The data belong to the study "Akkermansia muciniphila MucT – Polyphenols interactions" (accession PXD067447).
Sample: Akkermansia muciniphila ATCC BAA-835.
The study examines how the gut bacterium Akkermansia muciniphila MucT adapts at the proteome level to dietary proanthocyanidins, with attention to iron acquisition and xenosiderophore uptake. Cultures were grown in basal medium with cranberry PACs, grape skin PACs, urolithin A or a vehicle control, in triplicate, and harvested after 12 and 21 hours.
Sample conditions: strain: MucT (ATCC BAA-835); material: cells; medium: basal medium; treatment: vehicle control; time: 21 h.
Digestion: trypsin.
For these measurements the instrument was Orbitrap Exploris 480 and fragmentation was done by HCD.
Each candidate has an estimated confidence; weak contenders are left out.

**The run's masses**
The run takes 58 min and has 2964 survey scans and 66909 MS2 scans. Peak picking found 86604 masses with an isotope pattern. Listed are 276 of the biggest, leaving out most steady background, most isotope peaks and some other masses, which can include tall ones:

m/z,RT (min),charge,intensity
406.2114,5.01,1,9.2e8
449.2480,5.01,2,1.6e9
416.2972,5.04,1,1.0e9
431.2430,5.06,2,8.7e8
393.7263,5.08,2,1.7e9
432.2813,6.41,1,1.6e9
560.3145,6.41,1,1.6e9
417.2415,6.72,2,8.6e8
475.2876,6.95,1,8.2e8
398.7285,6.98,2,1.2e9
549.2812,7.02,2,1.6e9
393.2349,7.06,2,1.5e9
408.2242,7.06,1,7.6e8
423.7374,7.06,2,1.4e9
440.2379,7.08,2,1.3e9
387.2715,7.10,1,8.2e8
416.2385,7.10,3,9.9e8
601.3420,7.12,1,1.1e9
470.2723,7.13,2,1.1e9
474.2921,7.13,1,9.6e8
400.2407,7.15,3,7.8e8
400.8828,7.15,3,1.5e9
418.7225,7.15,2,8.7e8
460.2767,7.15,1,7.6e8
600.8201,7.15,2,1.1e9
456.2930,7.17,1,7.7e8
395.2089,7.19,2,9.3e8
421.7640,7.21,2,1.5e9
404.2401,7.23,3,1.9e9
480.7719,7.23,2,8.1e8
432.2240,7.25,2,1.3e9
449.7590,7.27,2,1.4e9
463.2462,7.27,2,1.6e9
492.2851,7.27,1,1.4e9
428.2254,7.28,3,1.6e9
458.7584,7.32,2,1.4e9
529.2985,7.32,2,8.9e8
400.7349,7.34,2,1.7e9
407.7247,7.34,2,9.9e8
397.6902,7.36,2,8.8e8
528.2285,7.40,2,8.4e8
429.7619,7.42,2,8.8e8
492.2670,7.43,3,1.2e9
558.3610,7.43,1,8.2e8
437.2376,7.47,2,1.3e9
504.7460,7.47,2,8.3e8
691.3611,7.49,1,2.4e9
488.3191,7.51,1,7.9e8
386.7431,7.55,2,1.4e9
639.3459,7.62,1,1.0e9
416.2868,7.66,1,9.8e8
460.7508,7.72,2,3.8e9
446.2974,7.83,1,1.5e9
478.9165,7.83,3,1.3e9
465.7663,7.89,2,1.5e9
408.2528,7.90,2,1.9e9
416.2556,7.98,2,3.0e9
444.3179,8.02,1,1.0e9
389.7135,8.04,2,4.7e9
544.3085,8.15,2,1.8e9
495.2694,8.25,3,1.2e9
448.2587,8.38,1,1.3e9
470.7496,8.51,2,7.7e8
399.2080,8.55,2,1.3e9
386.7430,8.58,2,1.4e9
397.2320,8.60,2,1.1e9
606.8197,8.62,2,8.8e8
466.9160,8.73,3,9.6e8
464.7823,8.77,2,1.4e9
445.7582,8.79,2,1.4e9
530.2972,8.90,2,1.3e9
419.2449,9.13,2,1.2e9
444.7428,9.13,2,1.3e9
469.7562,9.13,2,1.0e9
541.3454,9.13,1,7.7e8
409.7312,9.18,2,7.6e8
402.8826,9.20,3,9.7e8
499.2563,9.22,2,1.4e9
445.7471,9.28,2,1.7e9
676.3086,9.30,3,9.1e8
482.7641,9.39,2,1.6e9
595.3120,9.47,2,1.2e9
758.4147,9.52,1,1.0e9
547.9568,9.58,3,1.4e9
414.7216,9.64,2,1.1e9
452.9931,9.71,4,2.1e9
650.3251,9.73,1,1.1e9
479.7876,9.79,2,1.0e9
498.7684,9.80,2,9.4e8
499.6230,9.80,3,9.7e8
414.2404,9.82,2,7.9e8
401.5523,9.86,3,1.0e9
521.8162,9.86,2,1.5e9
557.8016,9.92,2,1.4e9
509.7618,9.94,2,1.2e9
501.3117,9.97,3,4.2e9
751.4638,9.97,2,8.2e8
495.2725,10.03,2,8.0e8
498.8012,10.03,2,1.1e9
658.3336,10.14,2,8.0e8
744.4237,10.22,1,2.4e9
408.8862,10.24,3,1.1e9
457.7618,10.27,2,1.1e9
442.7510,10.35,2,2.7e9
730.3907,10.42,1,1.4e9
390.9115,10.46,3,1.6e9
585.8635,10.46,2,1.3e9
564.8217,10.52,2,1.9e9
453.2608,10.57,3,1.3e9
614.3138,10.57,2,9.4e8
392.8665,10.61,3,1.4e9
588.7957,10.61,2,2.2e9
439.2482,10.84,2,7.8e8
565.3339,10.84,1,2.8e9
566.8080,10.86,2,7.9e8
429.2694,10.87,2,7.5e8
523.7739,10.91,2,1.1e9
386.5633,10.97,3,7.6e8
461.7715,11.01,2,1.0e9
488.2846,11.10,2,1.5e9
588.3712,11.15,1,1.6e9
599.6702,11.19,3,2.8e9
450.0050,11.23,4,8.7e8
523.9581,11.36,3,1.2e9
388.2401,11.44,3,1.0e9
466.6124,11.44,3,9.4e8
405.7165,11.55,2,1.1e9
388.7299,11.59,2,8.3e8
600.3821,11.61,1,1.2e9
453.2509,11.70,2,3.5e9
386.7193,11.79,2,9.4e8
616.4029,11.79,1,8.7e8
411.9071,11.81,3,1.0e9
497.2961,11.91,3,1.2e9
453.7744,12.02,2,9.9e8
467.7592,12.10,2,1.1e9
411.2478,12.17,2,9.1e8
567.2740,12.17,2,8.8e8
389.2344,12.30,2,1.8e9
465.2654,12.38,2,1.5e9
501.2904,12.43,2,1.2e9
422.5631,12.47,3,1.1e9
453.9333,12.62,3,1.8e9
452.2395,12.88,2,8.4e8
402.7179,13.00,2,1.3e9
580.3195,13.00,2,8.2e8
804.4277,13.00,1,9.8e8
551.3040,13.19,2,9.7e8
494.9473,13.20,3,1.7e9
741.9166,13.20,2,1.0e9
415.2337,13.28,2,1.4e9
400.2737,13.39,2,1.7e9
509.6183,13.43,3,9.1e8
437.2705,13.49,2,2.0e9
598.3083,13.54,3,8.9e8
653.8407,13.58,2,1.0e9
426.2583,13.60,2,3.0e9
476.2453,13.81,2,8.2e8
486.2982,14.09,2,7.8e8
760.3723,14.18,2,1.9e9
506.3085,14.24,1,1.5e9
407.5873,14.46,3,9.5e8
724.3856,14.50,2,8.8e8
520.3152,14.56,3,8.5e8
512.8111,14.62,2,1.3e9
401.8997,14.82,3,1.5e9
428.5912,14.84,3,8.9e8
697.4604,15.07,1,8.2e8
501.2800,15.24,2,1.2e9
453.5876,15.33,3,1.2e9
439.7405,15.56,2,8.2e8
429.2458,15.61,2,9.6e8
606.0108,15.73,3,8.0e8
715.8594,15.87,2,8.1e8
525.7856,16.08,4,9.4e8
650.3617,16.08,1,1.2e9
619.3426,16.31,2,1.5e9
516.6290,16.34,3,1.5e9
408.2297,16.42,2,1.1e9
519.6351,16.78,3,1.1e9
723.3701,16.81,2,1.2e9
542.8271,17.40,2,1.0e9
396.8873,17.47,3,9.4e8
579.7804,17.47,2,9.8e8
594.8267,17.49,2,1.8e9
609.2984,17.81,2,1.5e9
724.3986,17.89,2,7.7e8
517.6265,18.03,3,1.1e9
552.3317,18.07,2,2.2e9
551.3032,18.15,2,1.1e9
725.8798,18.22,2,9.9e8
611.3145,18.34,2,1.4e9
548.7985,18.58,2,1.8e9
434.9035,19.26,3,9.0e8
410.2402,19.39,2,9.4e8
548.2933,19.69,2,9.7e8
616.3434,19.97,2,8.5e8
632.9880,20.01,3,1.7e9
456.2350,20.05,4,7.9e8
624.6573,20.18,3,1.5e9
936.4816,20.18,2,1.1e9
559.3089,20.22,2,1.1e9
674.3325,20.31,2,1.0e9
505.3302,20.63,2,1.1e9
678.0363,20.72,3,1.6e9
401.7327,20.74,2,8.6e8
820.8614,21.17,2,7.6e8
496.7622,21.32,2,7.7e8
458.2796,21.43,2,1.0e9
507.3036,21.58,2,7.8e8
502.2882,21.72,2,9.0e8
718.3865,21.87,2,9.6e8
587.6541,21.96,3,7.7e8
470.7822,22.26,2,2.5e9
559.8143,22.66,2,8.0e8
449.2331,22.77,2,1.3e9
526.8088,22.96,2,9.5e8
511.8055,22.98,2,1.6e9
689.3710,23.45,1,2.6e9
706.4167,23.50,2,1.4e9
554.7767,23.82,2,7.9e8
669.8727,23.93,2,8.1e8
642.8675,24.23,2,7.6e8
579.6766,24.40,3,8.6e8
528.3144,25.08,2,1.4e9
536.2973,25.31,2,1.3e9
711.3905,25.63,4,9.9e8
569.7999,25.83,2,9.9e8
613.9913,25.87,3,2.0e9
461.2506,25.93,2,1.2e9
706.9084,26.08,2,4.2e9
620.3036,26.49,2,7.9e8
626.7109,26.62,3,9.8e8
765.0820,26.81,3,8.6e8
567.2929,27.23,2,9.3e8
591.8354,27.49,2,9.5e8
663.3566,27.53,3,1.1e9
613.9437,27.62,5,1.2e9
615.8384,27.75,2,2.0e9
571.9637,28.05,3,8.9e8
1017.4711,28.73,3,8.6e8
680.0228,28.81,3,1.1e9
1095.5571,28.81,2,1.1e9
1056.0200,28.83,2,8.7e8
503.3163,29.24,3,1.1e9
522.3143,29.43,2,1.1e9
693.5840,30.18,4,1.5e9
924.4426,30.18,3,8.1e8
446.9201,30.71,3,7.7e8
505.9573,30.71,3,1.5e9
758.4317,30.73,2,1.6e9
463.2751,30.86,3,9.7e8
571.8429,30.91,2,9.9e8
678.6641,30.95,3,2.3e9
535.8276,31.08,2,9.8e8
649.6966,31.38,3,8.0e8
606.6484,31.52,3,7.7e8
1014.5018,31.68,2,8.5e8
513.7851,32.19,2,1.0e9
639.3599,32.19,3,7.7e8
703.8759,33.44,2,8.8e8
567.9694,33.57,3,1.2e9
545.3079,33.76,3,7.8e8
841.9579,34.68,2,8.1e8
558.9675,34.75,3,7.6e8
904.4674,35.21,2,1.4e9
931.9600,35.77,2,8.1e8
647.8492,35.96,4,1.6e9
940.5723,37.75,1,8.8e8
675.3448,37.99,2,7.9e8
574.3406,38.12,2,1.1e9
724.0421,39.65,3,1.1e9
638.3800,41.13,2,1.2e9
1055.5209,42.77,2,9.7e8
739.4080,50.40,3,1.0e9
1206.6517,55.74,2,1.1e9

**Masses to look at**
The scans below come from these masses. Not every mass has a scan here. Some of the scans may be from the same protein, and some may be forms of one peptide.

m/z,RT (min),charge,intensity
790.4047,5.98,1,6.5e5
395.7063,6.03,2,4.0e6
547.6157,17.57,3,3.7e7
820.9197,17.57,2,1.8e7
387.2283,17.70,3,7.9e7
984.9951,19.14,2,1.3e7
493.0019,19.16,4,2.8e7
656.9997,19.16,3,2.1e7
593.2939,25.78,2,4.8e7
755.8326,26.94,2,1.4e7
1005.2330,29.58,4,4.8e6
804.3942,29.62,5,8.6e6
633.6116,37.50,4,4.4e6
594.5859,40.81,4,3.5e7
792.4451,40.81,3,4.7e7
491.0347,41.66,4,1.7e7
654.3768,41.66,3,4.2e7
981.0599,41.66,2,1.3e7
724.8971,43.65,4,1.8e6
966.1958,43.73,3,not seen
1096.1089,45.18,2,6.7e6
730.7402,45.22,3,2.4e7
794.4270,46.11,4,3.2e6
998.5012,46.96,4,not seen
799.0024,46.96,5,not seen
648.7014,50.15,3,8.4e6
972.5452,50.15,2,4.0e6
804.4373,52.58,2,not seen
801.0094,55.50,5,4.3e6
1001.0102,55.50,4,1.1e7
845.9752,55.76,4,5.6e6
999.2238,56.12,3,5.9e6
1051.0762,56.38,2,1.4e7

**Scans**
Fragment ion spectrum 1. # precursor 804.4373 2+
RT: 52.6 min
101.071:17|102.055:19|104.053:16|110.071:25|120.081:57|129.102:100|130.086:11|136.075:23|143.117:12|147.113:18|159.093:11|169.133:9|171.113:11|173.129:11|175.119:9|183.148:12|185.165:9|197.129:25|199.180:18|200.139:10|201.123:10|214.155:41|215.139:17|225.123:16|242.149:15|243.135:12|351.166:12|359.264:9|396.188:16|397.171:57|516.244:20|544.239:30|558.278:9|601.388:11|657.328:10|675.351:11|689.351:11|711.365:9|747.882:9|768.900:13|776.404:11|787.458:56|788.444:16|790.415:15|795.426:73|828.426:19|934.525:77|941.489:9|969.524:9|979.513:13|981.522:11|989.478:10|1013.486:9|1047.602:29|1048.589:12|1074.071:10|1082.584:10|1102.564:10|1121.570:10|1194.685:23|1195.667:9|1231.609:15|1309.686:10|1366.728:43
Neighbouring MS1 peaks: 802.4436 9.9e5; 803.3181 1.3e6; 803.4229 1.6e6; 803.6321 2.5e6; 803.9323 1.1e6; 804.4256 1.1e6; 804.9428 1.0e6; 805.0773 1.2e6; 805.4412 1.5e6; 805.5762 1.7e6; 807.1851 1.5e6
Annotated peaks:
ion	m/z
y1	147.113
y3	359.264
y5	601.388
y7	787.458
y8	934.525
y9	1047.602
y10	1194.685
y11	1309.686
y12	1366.728
b2	242.149
y1-H2O	129.102
y1-NH3	130.086
y12-NH3²⁺	675.351
b2-NH3	225.123
b4-H2O	396.188
b4-NH3	397.171
b5-NH3	544.239
b6-NH3	657.328
b9-H2O	989.478
b10-H2O	1102.564
b11-H2O	1231.609
a1	101.071
a2	214.155
p-H2O²⁺	795.426
int LG-CO	143.117
int LG	171.113
int EL-CO	215.139
int EL	243.135
imm. E	102.055
imm. F	120.081
Interpretation: QLGDFLFGELELVK
Probability correct: 0.99
From: DNA polymerase I (polA, B2UNN5)

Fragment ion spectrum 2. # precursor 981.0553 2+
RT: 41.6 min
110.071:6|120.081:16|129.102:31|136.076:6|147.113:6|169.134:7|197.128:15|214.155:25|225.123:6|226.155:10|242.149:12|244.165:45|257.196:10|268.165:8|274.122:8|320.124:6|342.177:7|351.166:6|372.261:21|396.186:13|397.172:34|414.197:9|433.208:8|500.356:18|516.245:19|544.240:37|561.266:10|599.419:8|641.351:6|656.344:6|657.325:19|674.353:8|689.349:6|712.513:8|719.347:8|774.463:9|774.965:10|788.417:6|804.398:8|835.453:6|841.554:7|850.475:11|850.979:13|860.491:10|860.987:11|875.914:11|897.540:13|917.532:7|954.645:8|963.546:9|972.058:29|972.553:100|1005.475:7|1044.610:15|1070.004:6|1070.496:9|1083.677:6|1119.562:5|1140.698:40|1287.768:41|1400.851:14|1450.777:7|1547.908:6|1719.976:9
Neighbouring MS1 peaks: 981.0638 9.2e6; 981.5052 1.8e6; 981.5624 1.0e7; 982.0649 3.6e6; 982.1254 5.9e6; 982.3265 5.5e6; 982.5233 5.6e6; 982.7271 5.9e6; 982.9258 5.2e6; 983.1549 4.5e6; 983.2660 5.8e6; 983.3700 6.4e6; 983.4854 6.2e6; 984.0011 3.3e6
Compared with scan 1, this peptide measures about 353.24 Da heavier. Recurring here: that scan's b2 and y1. Shifted by that mass: scan 1's y3 to 712.513 (y6 here), y5 to 954.645 (y8 here), y7 to 1140.698 (y10 here), y8 to 1287.768 (y11 here), y9 to 1400.851 (y12 here).
Annotated peaks:
ion	m/z
y1	147.113
y2	244.165
y3	372.261
y4	500.356
y5	599.419
y6	712.513
y7	841.554
y8	954.645
y9	1083.677
y10	1140.698
y11	1287.768
y12	1400.851
y13	1547.908
y13²⁺	774.463
y15	1719.976
y15²⁺	860.491
b2	242.149
b4	414.197
b5	561.266
b6	674.353
y1-H2O	129.102
y2-H2O	226.155
b2-NH3	225.123
b4-H2O	396.186
b4-NH3	397.172
b5-NH3	544.240
b6-H2O	656.344
b6-NH3	657.325
b7-NH3	804.398
b15-H2O²⁺	850.475
a2	214.155
p-H2O²⁺	972.058
p-NH3²⁺	972.553
int KK	257.196
int GDF	320.124
int LGDF	433.208
imm. F	120.081
y13²⁺ iso1	774.965
b15-H2O²⁺ iso1	850.979
y15²⁺ iso1	860.987
Interpretation: QLGDFLFGELELVKKPK
Probability correct: 0.99
From: DNA polymerase I (polA, B2UNN5)

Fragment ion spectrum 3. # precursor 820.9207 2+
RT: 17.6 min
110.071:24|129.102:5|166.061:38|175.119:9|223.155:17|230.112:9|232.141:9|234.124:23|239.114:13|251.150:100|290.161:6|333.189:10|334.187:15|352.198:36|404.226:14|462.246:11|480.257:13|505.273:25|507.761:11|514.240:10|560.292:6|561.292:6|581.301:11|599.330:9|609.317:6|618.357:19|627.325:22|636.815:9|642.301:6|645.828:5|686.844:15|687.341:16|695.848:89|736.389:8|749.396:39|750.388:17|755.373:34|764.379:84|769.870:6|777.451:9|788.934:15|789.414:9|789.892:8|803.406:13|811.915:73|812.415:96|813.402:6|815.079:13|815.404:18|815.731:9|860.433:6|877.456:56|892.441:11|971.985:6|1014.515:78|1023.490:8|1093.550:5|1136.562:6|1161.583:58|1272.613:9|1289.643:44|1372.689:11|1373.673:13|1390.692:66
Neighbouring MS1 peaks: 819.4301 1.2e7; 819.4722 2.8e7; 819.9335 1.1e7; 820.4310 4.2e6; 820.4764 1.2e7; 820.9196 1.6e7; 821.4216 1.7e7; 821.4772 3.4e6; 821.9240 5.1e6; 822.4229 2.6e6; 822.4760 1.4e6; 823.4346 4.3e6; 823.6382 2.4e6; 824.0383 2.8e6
Annotated peaks:
ion	m/z
y1	175.119
y2	232.141
y3	333.189
y4	404.226
y5	505.273
y6	618.357
y7	749.396
y8	877.456
y9	1014.515
y9²⁺	507.761
y10	1161.583
y10²⁺	581.301
y11	1289.643
y12	1390.692
y12²⁺	695.848
b2	251.150
b3	352.198
b4	480.257
b5	627.325
b6	764.379
b7	892.441
b8	1023.490
b9	1136.562
y8-NH3	860.433
y11-NH3	1272.613
y11-NH3²⁺	636.815
y12-H2O	1372.689
y12-NH3	1373.673
y12-H2O²⁺	686.844
y12-NH3²⁺	687.341
y13-H2O²⁺	755.373
b3-H2O	334.187
b4-H2O	462.246
b5-H2O	609.317
b11-H2O²⁺	645.828
a2	223.155
a5	599.330
a6	736.389
p-H2O²⁺	811.915
int TQ	230.112
int HT	239.114
int HTQF	514.240
imm. H	110.071
p-H2O²⁺ iso1	812.415
Interpretation: IHTQFHQMLTATGR
Probability correct: 0.99
From: DNA polymerase I (polA, B2UNN5)

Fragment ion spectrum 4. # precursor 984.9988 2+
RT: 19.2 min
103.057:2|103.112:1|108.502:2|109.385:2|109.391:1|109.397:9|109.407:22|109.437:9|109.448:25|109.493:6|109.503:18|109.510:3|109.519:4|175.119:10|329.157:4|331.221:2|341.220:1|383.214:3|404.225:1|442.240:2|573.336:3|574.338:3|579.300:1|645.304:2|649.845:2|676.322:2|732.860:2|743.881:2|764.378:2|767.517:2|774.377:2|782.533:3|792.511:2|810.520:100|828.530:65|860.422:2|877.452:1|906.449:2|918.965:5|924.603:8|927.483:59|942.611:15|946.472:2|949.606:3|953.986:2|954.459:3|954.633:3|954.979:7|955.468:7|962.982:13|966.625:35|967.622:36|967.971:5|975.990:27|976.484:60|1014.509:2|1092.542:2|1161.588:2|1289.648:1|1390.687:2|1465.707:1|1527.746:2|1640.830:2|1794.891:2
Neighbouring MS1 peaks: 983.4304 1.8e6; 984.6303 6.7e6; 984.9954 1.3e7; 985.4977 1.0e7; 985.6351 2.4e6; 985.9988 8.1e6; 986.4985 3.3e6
Against scan 3, the neutral mass is about 328.16 Da heavier. Recurring here: that scan's y1, y4, y8, y9, y10, y11 and y12. Shifted by that mass: that scan's b2 to 579.300 (b5 here), b5 to 955.468 (b8 here), b6 to 1092.542 (b9 here).
Annotated peaks:
ion	m/z
y1	175.119
y4	404.225
y8	877.452
y9	1014.509
y10	1161.588
y11	1289.648
y12	1390.687
y13	1527.746
y13²⁺	764.378
y14	1640.830
y16²⁺	927.483
b3	329.157
b4	442.240
b5	579.300
b8	955.468
b9	1092.542
b11²⁺	676.322
b12²⁺	732.860
b16	1794.891
y8-NH3	860.422
y16-NH3²⁺	918.965
b13-H2O²⁺	774.377
p-H2O²⁺	975.990
p-NH3²⁺	976.484
Interpretation: DGRIHTQFHQMLTATGR
Probability correct: 0.99
From: DNA polymerase I (polA, B2UNN5)

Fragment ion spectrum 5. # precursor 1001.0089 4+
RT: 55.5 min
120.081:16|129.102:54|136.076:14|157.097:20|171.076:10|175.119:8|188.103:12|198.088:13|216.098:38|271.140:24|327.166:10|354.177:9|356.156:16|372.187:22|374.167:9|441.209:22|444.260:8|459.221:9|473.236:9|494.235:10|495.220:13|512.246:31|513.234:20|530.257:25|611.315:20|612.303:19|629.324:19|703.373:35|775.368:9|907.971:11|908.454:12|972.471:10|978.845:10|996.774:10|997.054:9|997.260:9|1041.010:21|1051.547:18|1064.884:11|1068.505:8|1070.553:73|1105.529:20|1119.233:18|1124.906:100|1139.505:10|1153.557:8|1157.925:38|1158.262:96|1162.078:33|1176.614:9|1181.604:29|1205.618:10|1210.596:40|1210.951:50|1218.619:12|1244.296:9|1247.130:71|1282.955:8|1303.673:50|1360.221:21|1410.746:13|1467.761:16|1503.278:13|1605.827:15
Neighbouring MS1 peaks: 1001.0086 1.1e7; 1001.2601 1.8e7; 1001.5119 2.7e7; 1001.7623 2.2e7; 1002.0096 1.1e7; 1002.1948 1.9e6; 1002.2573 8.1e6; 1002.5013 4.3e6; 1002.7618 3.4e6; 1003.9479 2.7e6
Annotated peaks:
ion	m/z
y1	175.119
y4	444.260
y7	703.373
y11	1139.505
y18²⁺	972.471
y19²⁺	1041.010
y20²⁺	1105.529
y21²⁺	1162.078
y22²⁺	1218.619
y23²⁺	1247.130
y24²⁺	1303.673
y25²⁺	1360.221
y26²⁺	1410.746
y27²⁺	1467.761
y27³⁺	978.845
y28²⁺	1503.278
y29³⁺	1051.547
y30³⁺	1070.553
y31³⁺	1124.906
y32³⁺	1157.925
y33³⁺	1181.604
y34³⁺	1210.596
y35³⁺	1244.296
b2	157.097
b3	271.140
b4	372.187
b5	459.221
b6	530.257
b7	629.324
y21-NH3²⁺	1153.557
b4-H2O	354.177
b5-H2O	441.209
b6-H2O	512.246
b6-NH3	513.234
b7-H2O	611.315
b7-NH3	612.303
b8-NH3	775.368
a2	129.102
int NT-CO	188.103
int NT-H2O	198.088
int NT	216.098
int NTSA	374.167
imm. F	120.081
imm. Y	136.076
y32³⁺ iso1	1158.262
Interpretation: GVNTSAVYGFANTLLGILEHERPTHIAACFDTSAPTAR
Probability correct: 0.99
From: DNA polymerase I (polA, B2UNN5)

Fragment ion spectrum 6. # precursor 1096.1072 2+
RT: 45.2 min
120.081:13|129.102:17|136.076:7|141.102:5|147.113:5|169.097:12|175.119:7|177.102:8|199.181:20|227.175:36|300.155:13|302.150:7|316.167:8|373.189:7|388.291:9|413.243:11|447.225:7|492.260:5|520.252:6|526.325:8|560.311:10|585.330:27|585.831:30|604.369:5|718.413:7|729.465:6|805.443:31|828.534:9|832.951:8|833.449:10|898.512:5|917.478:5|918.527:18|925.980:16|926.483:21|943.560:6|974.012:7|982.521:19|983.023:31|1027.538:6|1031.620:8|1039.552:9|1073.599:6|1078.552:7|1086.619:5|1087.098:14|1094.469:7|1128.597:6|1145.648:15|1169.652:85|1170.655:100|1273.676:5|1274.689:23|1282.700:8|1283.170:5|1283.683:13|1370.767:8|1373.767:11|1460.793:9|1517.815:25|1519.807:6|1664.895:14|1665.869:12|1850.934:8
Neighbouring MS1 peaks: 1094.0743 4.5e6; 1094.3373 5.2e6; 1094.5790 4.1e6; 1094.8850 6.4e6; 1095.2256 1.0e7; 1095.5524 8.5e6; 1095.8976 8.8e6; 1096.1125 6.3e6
Annotated peaks:
ion	m/z
y1	147.113
y3	388.291
y5	604.369
y6	718.413
y7	805.443
y8	918.527
y9	1031.620
y10	1145.648
y11	1274.689
y12	1373.767
y13	1460.793
y14	1517.815
y15	1664.895
y15²⁺	832.951
y17	1850.934
y17²⁺	925.980
y18²⁺	982.521
b2	227.175
b5	526.325
y1-H2O	129.102
y17-NH3²⁺	917.478
y18-NH3²⁺	974.012
b9-H2O	898.512
b10-H2O	1027.538
a2	199.181
p-H2O²⁺	1086.619
p-NH3²⁺	1087.098
int IGE	300.155
int LIGE	413.243
int IGEF	447.225
imm. F	120.081
y15²⁺ iso1	833.449
y17²⁺ iso1	926.483
y18²⁺ iso1	983.023
Interpretation: LLIGEFGSVENLLSNTDKLK selected as M+1
Probability correct: 0.99
From: DNA polymerase I (polA, B2UNN5)

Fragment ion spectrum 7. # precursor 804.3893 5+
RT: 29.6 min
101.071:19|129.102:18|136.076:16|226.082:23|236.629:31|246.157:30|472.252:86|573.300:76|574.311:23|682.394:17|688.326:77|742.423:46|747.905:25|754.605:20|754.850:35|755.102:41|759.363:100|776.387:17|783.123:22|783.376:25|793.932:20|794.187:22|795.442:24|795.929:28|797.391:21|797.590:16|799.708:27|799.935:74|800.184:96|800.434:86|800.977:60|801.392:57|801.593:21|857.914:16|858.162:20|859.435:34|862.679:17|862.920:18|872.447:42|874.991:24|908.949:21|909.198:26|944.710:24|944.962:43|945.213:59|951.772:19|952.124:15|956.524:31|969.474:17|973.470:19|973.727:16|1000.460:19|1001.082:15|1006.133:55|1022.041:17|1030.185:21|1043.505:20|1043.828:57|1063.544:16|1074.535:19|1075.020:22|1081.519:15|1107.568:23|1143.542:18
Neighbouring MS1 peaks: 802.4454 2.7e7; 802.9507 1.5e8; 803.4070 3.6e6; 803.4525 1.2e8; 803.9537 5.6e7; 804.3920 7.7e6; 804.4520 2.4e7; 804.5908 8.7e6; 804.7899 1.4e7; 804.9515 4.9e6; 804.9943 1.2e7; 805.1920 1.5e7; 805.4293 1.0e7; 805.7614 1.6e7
Annotated peaks:
ion	m/z
y2	246.157
y4	472.252
y4²⁺	236.629
y5	573.300
y6	688.326
y7	759.363
y8	872.447
y14²⁺	859.435
b2-NH3	226.082
a1	101.071
p-NH3⁵⁺	800.977
imm. Y	136.076
Interpretation: QNGSGQMDLFEERHLKTVDDFRHEYIIADTPEAR
Probability correct: 0.60
From: DNA polymerase I (polA, B2UNN5), if the peptide is right

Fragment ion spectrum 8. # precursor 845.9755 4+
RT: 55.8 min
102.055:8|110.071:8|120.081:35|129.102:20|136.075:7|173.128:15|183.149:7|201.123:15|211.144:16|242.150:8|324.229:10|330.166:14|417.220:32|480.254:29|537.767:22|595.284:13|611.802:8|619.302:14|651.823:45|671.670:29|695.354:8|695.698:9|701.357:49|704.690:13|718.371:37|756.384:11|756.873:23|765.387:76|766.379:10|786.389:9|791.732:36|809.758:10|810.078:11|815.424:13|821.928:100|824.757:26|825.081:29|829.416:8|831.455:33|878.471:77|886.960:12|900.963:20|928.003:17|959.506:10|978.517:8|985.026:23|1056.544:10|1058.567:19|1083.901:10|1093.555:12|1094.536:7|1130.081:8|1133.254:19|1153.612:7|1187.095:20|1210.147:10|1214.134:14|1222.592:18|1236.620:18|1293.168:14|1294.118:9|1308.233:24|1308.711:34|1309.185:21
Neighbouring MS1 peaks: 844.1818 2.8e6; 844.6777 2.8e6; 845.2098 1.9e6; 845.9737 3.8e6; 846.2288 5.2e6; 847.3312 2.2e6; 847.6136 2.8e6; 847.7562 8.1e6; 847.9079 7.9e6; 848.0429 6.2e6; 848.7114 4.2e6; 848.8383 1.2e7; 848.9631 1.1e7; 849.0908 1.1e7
Annotated peaks:
ion	m/z
y21²⁺	1153.612
y22²⁺	1210.147
b2	201.123
b3	330.166
y1-H2O	129.102
a2	173.128
imm. E	102.055
imm. F	120.081
Interpretation: TVELPLLPVLADMEFSGIRVLPESLEKASVK
Probability correct: 0.60
From: DNA polymerase I (polA, B2UNN5), if the peptide is right

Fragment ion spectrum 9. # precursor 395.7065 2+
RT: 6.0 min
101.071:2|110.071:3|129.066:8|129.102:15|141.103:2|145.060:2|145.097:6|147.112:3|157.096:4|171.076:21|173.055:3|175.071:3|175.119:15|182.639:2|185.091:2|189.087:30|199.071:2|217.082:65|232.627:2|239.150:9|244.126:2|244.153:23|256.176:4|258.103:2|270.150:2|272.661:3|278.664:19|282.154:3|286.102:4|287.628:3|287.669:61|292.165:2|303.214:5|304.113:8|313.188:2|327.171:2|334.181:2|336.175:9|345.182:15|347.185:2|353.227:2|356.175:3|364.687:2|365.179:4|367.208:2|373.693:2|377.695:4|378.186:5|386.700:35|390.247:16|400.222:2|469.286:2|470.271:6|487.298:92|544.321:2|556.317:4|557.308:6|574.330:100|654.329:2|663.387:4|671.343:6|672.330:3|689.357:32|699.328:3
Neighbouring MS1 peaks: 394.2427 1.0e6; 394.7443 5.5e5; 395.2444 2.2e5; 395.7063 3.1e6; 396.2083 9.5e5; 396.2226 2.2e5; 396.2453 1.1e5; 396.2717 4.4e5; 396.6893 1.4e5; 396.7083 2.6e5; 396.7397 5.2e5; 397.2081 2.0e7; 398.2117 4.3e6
Annotated peaks:
ion	m/z
y1	175.119
y2	303.214
y3	390.247
y4	487.298
y4²⁺	244.153
y5	574.330
y5²⁺	287.669
y6	689.357
y6²⁺	345.182
b2	217.082
b3	304.113
y4-H2O	469.286
y4-NH3	470.271
y5-H2O	556.317
y5-NH3	557.308
y5-H2O²⁺	278.664
y6-H2O	671.343
y6-NH3	672.330
y6-H2O²⁺	336.175
b2-H2O	199.071
b3-H2O	286.102
a2	189.087
p-H2O²⁺	386.700
int SP-CO	157.096
int SP	185.091
int PSK	313.188
Interpretation: TDSPSKR
Probability correct: 0.99
From: DNA polymerase I (polA, B2UNN5)

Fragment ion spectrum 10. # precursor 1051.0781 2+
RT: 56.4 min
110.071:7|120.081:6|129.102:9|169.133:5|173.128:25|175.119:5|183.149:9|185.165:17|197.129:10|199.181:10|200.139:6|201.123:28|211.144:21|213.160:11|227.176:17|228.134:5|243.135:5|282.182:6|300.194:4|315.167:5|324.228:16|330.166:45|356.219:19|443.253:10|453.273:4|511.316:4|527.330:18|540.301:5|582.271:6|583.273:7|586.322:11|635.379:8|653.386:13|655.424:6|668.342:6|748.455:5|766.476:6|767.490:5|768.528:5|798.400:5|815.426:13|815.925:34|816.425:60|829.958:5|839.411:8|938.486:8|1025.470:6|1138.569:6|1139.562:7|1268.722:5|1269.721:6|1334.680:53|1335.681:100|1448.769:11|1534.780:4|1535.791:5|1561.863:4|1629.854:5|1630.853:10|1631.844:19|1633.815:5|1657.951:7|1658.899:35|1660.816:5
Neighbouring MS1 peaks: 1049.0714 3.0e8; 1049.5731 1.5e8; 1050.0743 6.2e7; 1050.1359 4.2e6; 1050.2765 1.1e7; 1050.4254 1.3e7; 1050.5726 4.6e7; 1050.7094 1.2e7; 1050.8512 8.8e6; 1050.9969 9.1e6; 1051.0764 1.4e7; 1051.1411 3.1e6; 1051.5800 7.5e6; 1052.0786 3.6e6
Annotated peaks:
ion	m/z
y1	175.119
y7	839.411
y9	1025.470
y10	1138.569
y12	1334.680
b2	201.123
b3	330.166
b4	443.253
b5	540.301
b6	653.386
b7	766.476
b6-H2O	635.379
b7-H2O	748.455
a2	173.128
int LPL	324.228
int ELPL	453.273
imm. F	120.081
y12 iso1	1335.681
Interpretation: TVELPLLPVLADMEFSGIR selected as M+1
Probability correct: 0.99
From: DNA polymerase I (polA, B2UNN5)

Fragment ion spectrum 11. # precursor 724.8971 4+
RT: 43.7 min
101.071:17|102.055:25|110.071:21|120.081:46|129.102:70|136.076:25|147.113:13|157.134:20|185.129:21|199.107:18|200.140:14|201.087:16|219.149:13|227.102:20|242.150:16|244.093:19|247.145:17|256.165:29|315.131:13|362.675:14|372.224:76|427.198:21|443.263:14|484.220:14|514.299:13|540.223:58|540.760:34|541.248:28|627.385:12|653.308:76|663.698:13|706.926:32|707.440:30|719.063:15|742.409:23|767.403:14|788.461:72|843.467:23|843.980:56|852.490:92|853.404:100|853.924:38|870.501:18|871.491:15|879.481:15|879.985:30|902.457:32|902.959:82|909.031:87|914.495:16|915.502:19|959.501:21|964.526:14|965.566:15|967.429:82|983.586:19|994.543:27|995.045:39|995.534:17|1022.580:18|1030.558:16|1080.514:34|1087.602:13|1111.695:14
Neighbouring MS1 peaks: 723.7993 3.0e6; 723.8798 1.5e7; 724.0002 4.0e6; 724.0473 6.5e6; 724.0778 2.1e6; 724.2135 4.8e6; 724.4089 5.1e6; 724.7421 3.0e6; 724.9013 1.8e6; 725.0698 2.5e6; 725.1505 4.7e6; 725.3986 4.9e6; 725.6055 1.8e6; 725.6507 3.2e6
Annotated peaks:
ion	m/z
y1	147.113
y4	372.224
y5	443.263
y6	514.299
y7	627.385
y8	742.409
y9	870.501
y10	983.586
y11	1111.695
y14²⁺	706.926
y15²⁺	788.461
y16²⁺	852.490
y17²⁺	909.031
y18²⁺	965.566
y19²⁺	1022.580
b5	540.223
b6	653.308
b7²⁺	362.675
b8²⁺	427.198
b9	967.429
b9²⁺	484.220
b10	1080.514
b10²⁺	540.760
b19³⁺	719.063
y1-H2O	129.102
y2-H2O	200.140
y16-NH3²⁺	843.980
int LA-CO	157.134
int LA	185.129
int AE	201.087
int LQ	242.150
int EN	244.093
int IAA	256.165
int AEN	315.131
imm. Q	101.071
imm. E	102.055
imm. H	110.071
imm. Y	136.076
Interpretation: HGMDVLAENLLQYSTIKLKDIAAPGAK
Probability correct: 0.99
From: DNA polymerase I (polA, B2UNN5)

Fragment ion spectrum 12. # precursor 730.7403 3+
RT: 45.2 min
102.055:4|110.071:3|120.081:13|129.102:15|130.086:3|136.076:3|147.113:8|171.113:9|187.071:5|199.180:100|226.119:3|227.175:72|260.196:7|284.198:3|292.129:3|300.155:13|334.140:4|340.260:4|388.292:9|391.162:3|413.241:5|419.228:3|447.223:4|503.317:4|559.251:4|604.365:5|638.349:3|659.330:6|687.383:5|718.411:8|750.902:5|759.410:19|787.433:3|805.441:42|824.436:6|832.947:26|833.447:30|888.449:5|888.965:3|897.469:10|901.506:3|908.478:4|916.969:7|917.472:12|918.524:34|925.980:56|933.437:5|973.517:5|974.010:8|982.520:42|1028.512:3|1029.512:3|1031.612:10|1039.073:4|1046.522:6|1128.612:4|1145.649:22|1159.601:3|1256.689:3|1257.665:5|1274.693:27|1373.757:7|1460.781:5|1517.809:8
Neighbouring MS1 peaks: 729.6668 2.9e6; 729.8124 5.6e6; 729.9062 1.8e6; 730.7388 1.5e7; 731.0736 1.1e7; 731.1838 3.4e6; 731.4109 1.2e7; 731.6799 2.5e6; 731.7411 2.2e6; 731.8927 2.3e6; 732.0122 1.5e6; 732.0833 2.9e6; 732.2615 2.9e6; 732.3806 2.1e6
Annotated peaks:
ion	m/z
y1	147.113
y2	260.196
y3	388.292
y4	503.317
y5	604.365
y6	718.411
y7	805.441
y8	918.524
y9	1031.612
y10	1145.649
y11	1274.693
y12	1373.757
y12²⁺	687.383
y13	1460.781
y14	1517.809
y14²⁺	759.410
y15²⁺	832.947
y16²⁺	897.469
y17²⁺	925.980
y18²⁺	982.520
y19²⁺	1039.073
b2	227.175
b3	340.260
b11	1159.601
y1-H2O	129.102
y1-NH3	130.086
y7-H2O	787.433
y8-NH3	901.506
y10-NH3	1128.612
y11-H2O	1256.689
y11-NH3	1257.665
y14-NH3²⁺	750.902
y15-NH3²⁺	824.436
y16-H2O²⁺	888.449
y16-NH3²⁺	888.965
y17-H2O²⁺	916.969
y17-NH3²⁺	917.472
y18-H2O²⁺	973.517
y18-NH3²⁺	974.010
a2	199.180
int IG	171.113
int GE	187.071
int LIG	284.198
int FGS	292.129
int IGE	300.155
int GEF	334.140
int GEFG	391.162
int LIGE	413.241
int IGEF	447.223
imm. E	102.055
imm. F	120.081
y15²⁺ iso1	833.447
Interpretation: LLIGEFGSVENLLSNTDKLK
Probability correct: 0.99
From: DNA polymerase I (polA, B2UNN5)

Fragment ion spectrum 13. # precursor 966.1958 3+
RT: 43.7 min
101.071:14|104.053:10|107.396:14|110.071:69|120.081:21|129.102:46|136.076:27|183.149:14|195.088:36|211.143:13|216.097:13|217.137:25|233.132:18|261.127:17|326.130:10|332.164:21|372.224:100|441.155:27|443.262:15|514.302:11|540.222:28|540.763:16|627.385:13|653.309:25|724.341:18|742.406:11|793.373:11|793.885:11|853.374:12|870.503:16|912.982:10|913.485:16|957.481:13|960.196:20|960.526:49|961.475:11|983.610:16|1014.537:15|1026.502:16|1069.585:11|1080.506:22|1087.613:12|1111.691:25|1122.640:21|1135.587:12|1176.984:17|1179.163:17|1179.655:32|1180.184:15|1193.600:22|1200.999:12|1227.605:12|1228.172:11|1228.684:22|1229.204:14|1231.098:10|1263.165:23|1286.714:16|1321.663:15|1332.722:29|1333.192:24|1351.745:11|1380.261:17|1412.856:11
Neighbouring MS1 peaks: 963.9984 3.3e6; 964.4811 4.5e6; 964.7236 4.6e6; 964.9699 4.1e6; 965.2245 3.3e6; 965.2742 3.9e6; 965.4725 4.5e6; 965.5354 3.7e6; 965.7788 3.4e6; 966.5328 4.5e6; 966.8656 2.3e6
The same neutral mass as scan 11, at another charge and at about the same time. Recurring here: scan 11's b10²⁺, y4, y5, y6, y7, y8, y9 and y11.
Annotated peaks:
ion	m/z
y4	372.224
y5	443.262
y6	514.302
y7	627.385
y8	742.406
y9	870.503
y11	1111.691
y14	1412.856
y21²⁺	1122.640
y22²⁺	1179.163
y25²⁺	1351.745
y26²⁺	1380.261
b2	195.088
b3	326.130
b4	441.155
b5	540.222
b6	653.309
b7	724.341
b8	853.374
b10	1080.506
b10²⁺	540.763
b11	1193.600
b12	1321.663
b17²⁺	957.481
b20²⁺	1135.587
b23²⁺	1263.165
y1-H2O	129.102
b19-NH3²⁺	1069.585
p-H2O³⁺	960.196
p-NH3³⁺	960.526
imm. Q	101.071
imm. M	104.053
imm. H	110.071
imm. Y	136.076
y22²⁺ iso1	1179.655
Interpretation: HGMDVLAENLLQYSTIKLKDIAAPGAK
Probability correct: 0.99
From: DNA polymerase I (polA, B2UNN5)

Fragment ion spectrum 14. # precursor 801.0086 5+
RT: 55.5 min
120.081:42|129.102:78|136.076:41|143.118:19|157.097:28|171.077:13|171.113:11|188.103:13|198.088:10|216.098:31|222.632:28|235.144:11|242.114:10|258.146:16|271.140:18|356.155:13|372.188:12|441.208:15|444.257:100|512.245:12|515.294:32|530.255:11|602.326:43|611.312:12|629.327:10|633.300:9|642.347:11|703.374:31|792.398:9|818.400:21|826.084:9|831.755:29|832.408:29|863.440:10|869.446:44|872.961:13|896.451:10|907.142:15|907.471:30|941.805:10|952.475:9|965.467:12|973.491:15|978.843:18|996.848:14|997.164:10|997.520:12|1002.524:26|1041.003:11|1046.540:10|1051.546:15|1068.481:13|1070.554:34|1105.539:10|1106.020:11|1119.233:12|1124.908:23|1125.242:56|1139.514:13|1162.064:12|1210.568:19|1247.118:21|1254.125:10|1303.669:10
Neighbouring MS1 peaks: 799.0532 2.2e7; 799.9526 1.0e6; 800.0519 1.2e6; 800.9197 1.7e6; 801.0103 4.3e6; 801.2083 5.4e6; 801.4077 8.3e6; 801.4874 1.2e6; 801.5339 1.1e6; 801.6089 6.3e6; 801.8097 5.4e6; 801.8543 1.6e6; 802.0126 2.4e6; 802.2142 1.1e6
Same neutral mass as scan 5, at another charge and at about the same time. The peaks in common include scan 5's y20²⁺, y21²⁺, y23²⁺, y24²⁺, y27³⁺, y29³⁺, y30³⁺ and y31³⁺.
Annotated peaks:
ion	m/z
y4	444.257
y4²⁺	222.632
y5	515.294
y5²⁺	258.146
y6	602.326
y7	703.374
y8	818.400
y9	965.467
y10	1068.481
y11	1139.514
y12	1210.568
y19²⁺	1041.003
y20²⁺	1105.539
y21²⁺	1162.064
y23²⁺	1247.118
y23³⁺	831.755
y24²⁺	1303.669
y24³⁺	869.446
y25³⁺	907.142
y27³⁺	978.843
y28³⁺	1002.524
y29³⁺	1051.546
y30³⁺	1070.554
y31³⁺	1124.908
b2	157.097
b3	271.140
b4	372.188
b6	530.255
b7	629.327
b8	792.398
b5-H2O	441.208
b6-H2O	512.245
b7-H2O	611.312
a2	129.102
int AV-CO	143.118
int AV	171.113
int NT-CO	188.103
int NT-H2O	198.088
int NT	216.098
imm. F	120.081
imm. Y	136.076
y25³⁺ iso1	907.471
y31³⁺ iso1	1125.242
Interpretation: GVNTSAVYGFANTLLGILEHERPTHIAACFDTSAPTAR
Probability correct: 0.99
From: DNA polymerase I (polA, B2UNN5)

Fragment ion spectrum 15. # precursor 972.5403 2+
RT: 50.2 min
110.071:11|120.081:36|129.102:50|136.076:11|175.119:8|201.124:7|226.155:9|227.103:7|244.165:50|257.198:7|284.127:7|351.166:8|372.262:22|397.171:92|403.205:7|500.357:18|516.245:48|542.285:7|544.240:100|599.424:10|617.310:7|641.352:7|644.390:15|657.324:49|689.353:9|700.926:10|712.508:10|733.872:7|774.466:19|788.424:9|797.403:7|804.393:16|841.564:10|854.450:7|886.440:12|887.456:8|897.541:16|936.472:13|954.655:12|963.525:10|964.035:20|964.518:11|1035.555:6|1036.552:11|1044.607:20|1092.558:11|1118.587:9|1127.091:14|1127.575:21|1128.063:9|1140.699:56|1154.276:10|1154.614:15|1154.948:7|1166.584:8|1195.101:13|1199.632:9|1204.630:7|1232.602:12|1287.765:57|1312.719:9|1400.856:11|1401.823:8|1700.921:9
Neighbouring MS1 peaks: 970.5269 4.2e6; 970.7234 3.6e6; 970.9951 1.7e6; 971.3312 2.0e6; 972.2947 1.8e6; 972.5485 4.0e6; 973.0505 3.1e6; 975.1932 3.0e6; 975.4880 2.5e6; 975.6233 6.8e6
Against scan 2, this peptide measures about 17.03 Da lighter. Shared peaks include scan 2's y3, y4, y5, y6, y10, y11, y12 and y13²⁺. Moved by the same mass: that scan's b4 to 397.171, b5 to 544.240, b6 to 657.324.
Annotated peaks:
ion	m/z
y2	244.165
y3	372.262
y4	500.357
y5	599.424
y6	712.508
y10	1140.699
y11	1287.765
y11²⁺	644.390
y12	1400.856
y12²⁺	700.926
y13²⁺	774.466
b4	397.171
b5	544.240
b6	657.324
b7	804.393
b15	1700.921
y1-H2O	129.102
y2-H2O	226.155
a5	516.245
p-NH3²⁺	964.035
int KK	257.198
imm. F	120.081
Interpretation: (pyro)-QLGDFLFGELELVKKPK
Probability correct: 0.90
From: DNA polymerase I (polA, B2UNN5)

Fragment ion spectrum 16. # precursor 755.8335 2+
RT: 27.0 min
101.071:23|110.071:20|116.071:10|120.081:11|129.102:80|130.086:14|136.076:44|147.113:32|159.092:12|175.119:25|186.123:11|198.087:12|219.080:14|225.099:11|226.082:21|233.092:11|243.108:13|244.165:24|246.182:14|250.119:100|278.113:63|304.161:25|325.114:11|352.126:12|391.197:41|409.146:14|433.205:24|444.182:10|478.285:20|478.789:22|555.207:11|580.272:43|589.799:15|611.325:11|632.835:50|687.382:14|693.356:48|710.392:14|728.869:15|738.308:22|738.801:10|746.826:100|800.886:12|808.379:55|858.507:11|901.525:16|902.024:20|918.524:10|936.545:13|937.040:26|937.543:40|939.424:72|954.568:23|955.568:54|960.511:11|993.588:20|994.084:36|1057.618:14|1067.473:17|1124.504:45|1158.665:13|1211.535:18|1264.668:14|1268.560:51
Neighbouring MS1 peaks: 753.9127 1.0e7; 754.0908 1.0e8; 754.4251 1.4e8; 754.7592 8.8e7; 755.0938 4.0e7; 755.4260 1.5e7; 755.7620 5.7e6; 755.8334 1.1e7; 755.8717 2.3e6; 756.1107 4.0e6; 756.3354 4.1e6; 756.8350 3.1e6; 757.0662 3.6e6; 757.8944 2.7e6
Annotated peaks:
ion	m/z
y1	175.119
y2	304.161
y3	433.205
y4	580.272
y5	693.356
y6	808.379
y7	939.424
y8	1067.473
y9	1124.504
y10	1211.535
y11	1268.560
b2	243.108
b5	444.182
b2-H2O	225.099
b2-NH3	226.082
a1	101.071
p-H2O²⁺	746.826
imm. F	120.081
Interpretation: QNGSGQMDLFEER
Probability correct: 0.99
From: DNA polymerase I (polA, B2UNN5)

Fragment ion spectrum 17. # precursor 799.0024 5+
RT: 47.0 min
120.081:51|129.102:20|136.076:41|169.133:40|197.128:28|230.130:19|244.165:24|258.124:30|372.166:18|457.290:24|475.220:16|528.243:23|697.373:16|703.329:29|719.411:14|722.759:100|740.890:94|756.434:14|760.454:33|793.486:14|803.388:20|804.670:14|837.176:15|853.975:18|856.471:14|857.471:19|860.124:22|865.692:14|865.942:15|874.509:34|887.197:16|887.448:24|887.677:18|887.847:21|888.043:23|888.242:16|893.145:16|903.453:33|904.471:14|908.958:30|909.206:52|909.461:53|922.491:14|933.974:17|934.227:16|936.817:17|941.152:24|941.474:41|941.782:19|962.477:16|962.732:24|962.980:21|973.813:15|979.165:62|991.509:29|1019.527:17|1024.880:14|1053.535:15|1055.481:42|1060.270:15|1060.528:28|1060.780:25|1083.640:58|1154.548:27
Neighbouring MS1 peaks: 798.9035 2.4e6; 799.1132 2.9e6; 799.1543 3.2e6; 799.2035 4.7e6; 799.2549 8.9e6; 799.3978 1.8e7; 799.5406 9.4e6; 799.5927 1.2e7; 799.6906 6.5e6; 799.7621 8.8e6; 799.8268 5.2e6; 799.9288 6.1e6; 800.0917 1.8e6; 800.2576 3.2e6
Annotated peaks:
ion	m/z
y4	457.290
y11²⁺	697.373
y12²⁺	740.890
y14²⁺	853.975
y22³⁺	860.124
y23³⁺	893.145
y24³⁺	936.817
imm. F	120.081
imm. Y	136.076
Interpretation: IADGTEGFQTYMVSQDKDLGQLISSTC(pam)FLWKPGKR
Probability correct: 0.35
From: DNA polymerase I (polA, B2UNN5), if the peptide is right

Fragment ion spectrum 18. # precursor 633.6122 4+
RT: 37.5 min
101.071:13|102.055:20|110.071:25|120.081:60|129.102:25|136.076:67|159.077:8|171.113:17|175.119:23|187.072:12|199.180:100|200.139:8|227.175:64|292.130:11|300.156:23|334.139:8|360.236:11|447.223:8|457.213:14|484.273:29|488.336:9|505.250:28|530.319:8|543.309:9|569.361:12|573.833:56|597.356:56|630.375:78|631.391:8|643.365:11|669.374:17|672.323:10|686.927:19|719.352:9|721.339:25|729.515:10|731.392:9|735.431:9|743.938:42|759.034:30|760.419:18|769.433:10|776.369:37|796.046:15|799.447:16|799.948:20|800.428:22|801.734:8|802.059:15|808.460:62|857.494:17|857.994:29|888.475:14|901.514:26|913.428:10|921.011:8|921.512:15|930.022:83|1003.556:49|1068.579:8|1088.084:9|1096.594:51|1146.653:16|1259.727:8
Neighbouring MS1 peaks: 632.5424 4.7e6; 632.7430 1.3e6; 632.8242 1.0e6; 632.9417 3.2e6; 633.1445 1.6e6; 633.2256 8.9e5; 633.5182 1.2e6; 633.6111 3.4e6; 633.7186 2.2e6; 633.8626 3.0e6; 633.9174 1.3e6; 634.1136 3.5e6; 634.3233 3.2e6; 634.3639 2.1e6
Compared with scan 12, this peptide measures about 341.22 Da heavier. The peaks in common include that scan's b2. Shifted by that mass, divided by the ion's charge: that scan's y1 to 488.336 (y4 here), y3 to 729.515 (y6 here), y7 to 1146.653 (y10 here), y12²⁺ to 857.994 (y15²⁺ here), y14²⁺ to 930.022 (y17²⁺ here).
Annotated peaks:
ion	m/z
y1	175.119
y3	360.236
y4	488.336
y6	729.515
y9²⁺	530.319
y10	1146.653
y10²⁺	573.833
y11²⁺	630.375
y13²⁺	743.938
y14²⁺	808.460
y15²⁺	857.994
y16²⁺	901.514
y17²⁺	930.022
y18²⁺	1003.556
y18³⁺	669.374
y20²⁺	1096.594
y20³⁺	731.392
b2	227.175
y13-NH3²⁺	735.431
y14-NH3²⁺	799.948
y17-H2O²⁺	921.011
y17-NH3²⁺	921.512
y20-NH3²⁺	1088.084
a2	199.180
int GE-CO	159.077
int IG	171.113
int GE	187.072
int FGS	292.130
int IGE	300.156
int GEF	334.139
int IGEF	447.223
imm. E	102.055
imm. F	120.081
Interpretation: LLIGEFGSVENLLSNTDKLKGKR
Probability correct: 0.99
From: DNA polymerase I (polA, B2UNN5)

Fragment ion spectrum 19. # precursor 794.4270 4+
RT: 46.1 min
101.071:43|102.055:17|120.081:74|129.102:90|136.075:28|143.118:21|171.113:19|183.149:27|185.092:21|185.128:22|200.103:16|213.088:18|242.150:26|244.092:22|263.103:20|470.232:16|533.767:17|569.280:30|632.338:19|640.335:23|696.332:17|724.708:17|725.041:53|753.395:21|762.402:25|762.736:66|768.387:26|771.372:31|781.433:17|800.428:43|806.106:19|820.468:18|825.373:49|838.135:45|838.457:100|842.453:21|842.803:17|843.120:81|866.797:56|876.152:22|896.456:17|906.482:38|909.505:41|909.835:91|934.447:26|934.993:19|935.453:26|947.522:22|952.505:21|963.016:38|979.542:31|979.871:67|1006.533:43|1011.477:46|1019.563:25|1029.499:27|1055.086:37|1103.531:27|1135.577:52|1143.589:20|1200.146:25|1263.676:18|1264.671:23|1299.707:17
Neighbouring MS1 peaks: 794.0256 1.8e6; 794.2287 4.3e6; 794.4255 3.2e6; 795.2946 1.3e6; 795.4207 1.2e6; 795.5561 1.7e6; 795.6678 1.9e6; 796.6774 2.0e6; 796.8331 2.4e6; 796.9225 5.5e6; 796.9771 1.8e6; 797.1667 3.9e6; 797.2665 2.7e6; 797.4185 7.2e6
Annotated peaks:
ion	m/z
y14²⁺	842.453
y15²⁺	906.482
y16²⁺	963.016
y17²⁺	1019.563
y18²⁺	1055.086
b4	470.232
b6	696.332
b7	825.373
b9²⁺	533.767
b10²⁺	569.280
y1-H2O	129.102
imm. Q	101.071
imm. E	102.055
imm. F	120.081
Interpretation: REPSPEELQALLQELEFRSMQAKLFGK
Probability correct: 0.90
From: DNA polymerase I (polA, B2UNN5)
Likely also present: ETADKLQQDPLTLPVRDQLQDLLAKEGEFNASLLR, charge 5, m/z 793.83; its peaks: y7 820.468, y9 1006.533, y10 1135.577, y11 1263.676

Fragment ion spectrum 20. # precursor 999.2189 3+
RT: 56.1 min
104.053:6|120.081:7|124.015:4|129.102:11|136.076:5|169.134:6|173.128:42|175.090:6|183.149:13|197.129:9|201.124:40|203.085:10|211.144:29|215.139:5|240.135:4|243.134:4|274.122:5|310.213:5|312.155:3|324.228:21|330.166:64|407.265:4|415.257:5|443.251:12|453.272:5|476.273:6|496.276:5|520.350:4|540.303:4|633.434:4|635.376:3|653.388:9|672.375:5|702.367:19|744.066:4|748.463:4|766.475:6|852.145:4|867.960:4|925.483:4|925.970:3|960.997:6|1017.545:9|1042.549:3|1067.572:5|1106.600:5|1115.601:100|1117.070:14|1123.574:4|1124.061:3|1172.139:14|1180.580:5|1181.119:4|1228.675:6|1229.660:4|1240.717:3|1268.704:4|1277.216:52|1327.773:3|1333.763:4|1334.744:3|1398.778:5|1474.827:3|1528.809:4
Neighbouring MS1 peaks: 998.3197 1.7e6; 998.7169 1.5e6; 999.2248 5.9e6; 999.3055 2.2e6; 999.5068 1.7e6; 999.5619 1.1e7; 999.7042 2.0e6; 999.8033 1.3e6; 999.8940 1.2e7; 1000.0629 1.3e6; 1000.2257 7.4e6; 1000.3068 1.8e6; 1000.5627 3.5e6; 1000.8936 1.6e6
Annotated peaks:
ion	m/z
y4	476.273
y6	702.367
y11	1240.717
y12	1327.773
y13	1474.827
y15²⁺	867.960
y16²⁺	925.483
y17²⁺	960.997
y18²⁺	1017.545
y20²⁺	1115.601
y21²⁺	1172.139
y22²⁺	1228.675
y23²⁺	1277.216
y24²⁺	1333.763
b2	201.124
b3	330.166
b4	443.251
b5	540.303
b6	653.388
b7	766.475
y1-H2O	129.102
y20-H2O²⁺	1106.600
y23-NH3²⁺	1268.704
b3-H2O	312.155
b6-H2O	635.376
b7-H2O	748.463
a2	173.128
a4	415.257
int PV-CO	169.134
int LP-CO	183.149
int PV	197.129
int LP	211.144
int EL-CO	215.139
int EL	243.134
int LPV	310.213
int LPL	324.228
int ELPL	453.272
int PVLAD	496.276
int PLLPV	520.350
int PLLPVL	633.434
imm. M	104.053
imm. F	120.081
Interpretation: TVELPLLPVLADMEFSGIRVLPESLEK
Probability correct: 0.99
From: DNA polymerase I (polA, B2UNN5)

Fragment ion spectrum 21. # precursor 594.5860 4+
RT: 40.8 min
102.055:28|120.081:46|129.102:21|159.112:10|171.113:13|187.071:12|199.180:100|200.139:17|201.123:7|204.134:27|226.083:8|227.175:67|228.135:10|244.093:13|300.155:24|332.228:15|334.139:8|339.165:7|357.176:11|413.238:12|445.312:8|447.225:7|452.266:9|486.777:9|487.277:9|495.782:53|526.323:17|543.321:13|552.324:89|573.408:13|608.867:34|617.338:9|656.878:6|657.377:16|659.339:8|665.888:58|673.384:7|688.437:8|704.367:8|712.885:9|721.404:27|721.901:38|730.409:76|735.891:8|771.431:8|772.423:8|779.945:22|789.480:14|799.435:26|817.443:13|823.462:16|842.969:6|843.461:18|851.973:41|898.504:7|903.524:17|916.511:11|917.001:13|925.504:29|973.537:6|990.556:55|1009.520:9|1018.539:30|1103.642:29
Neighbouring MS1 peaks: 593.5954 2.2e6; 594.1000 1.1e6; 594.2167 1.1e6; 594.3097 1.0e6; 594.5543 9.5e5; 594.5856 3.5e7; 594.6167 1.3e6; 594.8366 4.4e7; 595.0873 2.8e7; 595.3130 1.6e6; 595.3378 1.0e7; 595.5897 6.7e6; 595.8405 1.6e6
Compared with scan 18, the neutral mass is about 156.10 Da lighter. Recurring here: scan 18's b2. Moved by the same mass, divided by the ion's charge: scan 18's y3 to 204.134 (y2 here), y4 to 332.228 (y3 here), y6 to 573.408 (y5 here), y9²⁺ to 452.266 (y8²⁺ here), y10 to 990.556 (y9 here).
Annotated peaks:
ion	m/z
y2	204.134
y3	332.228
y4	445.312
y5	573.408
y6	688.437
y7	789.480
y8	903.524
y8²⁺	452.266
y9	990.556
y9²⁺	495.782
y10	1103.642
y10²⁺	552.324
y11²⁺	608.867
y12²⁺	665.888
y13³⁺	487.277
y14²⁺	779.945
y15²⁺	823.462
y16²⁺	851.973
y17²⁺	925.504
y17³⁺	617.338
y19²⁺	1018.539
b2	227.175
b5	526.323
b6	673.384
b7	730.409
b8	817.443
b9	916.511
y1-H2O	129.102
y9-NH3	973.537
y9-H2O²⁺	486.777
y10-H2O²⁺	543.321
y12-H2O²⁺	656.878
y12-NH3²⁺	657.377
y13-H2O²⁺	721.404
y13-NH3²⁺	721.901
y14-NH3²⁺	771.431
y16-H2O²⁺	842.969
y16-NH3²⁺	843.461
y17-NH3²⁺	917.001
y19-H2O²⁺	1009.520
b8-H2O	799.435
b9-H2O	898.504
a2	199.180
int IG	171.113
int GE	187.071
int NL-CO	200.139
int LS	201.123
int EN-H2O	226.083
int NL	228.135
int EN	244.093
int IGE	300.155
int GEF	334.139
int ENL-H2O	339.165
int ENL	357.176
int LIGE	413.238
int IGEF	447.225
imm. E	102.055
imm. F	120.081
Interpretation: LLIGEFGSVENLLSNTDKLKGK
Probability correct: 0.99
From: DNA polymerase I (polA, B2UNN5)

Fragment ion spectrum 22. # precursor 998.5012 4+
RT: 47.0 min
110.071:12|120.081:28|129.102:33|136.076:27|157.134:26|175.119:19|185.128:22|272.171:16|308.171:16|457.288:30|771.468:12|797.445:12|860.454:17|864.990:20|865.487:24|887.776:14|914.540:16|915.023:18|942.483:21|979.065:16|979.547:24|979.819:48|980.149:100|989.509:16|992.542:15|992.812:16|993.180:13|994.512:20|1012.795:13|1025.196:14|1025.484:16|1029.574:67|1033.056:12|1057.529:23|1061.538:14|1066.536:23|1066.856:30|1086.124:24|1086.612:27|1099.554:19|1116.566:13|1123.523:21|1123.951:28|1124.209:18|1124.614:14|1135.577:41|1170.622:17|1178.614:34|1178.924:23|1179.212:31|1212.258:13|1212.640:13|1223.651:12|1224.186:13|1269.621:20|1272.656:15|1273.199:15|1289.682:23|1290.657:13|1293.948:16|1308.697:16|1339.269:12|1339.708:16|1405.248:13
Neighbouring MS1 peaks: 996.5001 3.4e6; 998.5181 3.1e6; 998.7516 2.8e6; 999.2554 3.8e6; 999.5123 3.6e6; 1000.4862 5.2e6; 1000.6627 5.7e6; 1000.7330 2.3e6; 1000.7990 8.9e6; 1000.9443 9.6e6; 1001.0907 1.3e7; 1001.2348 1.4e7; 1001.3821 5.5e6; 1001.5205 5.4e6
Annotated peaks:
ion	m/z
y1	175.119
y4	457.288
y6	771.468
y13²⁺	797.445
y19²⁺	1124.614
y22²⁺	1289.682
y28³⁺	1116.566
y29³⁺	1135.577
y31³⁺	1212.258
y33³⁺	1269.621
b2	185.128
a2	157.134
imm. F	120.081
imm. Y	136.076
Interpretation: IADGTEGFQTYMVSQDKDLGQLISSTC(pam)FLWKPGKR
Probability correct: 0.35
From: DNA polymerase I (polA, B2UNN5), if the peptide is right

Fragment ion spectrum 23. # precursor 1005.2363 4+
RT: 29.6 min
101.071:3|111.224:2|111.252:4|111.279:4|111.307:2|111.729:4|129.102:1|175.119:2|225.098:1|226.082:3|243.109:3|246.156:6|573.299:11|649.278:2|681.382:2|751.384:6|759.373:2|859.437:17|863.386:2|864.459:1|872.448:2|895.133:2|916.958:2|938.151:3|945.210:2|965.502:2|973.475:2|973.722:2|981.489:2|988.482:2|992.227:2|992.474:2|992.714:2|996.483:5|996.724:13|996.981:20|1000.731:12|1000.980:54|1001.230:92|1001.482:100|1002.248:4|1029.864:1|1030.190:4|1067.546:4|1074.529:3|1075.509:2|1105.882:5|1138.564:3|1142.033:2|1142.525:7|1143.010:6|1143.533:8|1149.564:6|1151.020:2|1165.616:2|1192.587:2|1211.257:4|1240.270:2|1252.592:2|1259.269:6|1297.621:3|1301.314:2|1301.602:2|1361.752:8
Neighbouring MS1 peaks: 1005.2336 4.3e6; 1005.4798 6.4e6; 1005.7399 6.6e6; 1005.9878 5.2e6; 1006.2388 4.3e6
Annotated peaks:
ion	m/z
y1	175.119
y2	246.156
y5	573.299
y7	759.373
y8	872.448
y14²⁺	859.437
y15²⁺	916.958
y18²⁺	1074.529
y19²⁺	1138.564
y25³⁺	1029.864
y26³⁺	1067.546
y27³⁺	1105.882
y28³⁺	1149.564
y30³⁺	1211.257
y31³⁺	1240.270
y32³⁺	1259.269
b2	243.109
b20²⁺	1151.020
b2-H2O	225.098
b2-NH3	226.082
b15-NH3²⁺	863.386
b20-H2O²⁺	1142.033
b20-NH3²⁺	1142.525
a1	101.071
p-H2O⁴⁺	1000.731
p-NH3⁴⁺	1000.980
p-NH3⁴⁺ iso1	1001.230
p-NH3⁴⁺ iso2	1001.482
y25³⁺ iso1	1030.190
Interpretation: QNGSGQMDLFEERHLKTVDDFRHEYIIADTPEAR
Probability correct: 0.90
From: DNA polymerase I (polA, B2UNN5)

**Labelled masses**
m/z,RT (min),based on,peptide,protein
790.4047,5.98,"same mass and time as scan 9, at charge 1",TDSPSKR,polA
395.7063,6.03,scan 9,TDSPSKR,polA
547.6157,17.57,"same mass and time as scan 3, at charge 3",IHTQFHQMLTATGR,polA
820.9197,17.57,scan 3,IHTQFHQMLTATGR,polA
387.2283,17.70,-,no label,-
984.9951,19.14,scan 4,DGRIHTQFHQMLTATGR,polA
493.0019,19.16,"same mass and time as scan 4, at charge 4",DGRIHTQFHQMLTATGR,polA
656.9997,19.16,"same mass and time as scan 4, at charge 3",DGRIHTQFHQMLTATGR,polA
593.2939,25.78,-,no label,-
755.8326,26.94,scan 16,QNGSGQMDLFEER,polA
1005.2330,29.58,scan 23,QNGSGQMDLFEERHLKTVDDFRHEYIIADTPEAR,polA
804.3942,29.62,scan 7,QNGSGQMDLFEERHLKTVDDFRHEYIIADTPEAR (uncertain),"polA, if the peptide is right"
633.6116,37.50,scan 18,LLIGEFGSVENLLSNTDKLKGKR,polA
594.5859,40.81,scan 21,LLIGEFGSVENLLSNTDKLKGK,polA
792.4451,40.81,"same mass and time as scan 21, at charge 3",LLIGEFGSVENLLSNTDKLKGK,polA
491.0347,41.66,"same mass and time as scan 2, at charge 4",QLGDFLFGELELVKKPK,polA
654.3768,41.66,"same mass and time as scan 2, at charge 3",QLGDFLFGELELVKKPK,polA
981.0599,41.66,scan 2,QLGDFLFGELELVKKPK,polA
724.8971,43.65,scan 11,HGMDVLAENLLQYSTIKLKDIAAPGAK,polA
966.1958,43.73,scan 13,HGMDVLAENLLQYSTIKLKDIAAPGAK,polA
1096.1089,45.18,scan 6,LLIGEFGSVENLLSNTDKLK selected as M+1,polA
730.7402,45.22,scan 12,LLIGEFGSVENLLSNTDKLK,polA
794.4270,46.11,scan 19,REPSPEELQALLQELEFRSMQAKLFGK,polA
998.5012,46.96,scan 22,IADGTEGFQTYMVSQDKDLGQLISSTC(pam)FLWKPGKR (only a guess),"polA, if the peptide is right"
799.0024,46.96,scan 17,IADGTEGFQTYMVSQDKDLGQLISSTC(pam)FLWKPGKR (only a guess),"polA, if the peptide is right"
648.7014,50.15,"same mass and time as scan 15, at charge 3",(pyro)-QLGDFLFGELELVKKPK,polA
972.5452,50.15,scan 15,(pyro)-QLGDFLFGELELVKKPK,polA
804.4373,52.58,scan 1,QLGDFLFGELELVK,polA
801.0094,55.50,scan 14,GVNTSAVYGFANTLLGILEHERPTHIAACFDTSAPTAR,polA
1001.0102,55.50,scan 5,GVNTSAVYGFANTLLGILEHERPTHIAACFDTSAPTAR,polA
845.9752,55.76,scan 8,TVELPLLPVLADMEFSGIRVLPESLEKASVK (uncertain),"polA, if the peptide is right"
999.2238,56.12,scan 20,TVELPLLPVLADMEFSGIRVLPESLEK,polA
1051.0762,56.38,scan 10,TVELPLLPVLADMEFSGIR selected as M+1,polA

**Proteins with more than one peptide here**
- Scans 1, 2, 3, 4, 5, 6, 9, 10, 11, 12, 13, 14, 15, 16, 18, 19, 20, 21 and 23: 15 peptides of DNA polymerase I (polA, B2UNN5). These scans cover residues 2-8, 35-72, 211-233, 269-295, 334-367, 471-497, 544-570, 601-617 and 669-685 of its 945 residues. Scans 7, 8, 17 and 22 may belong here too.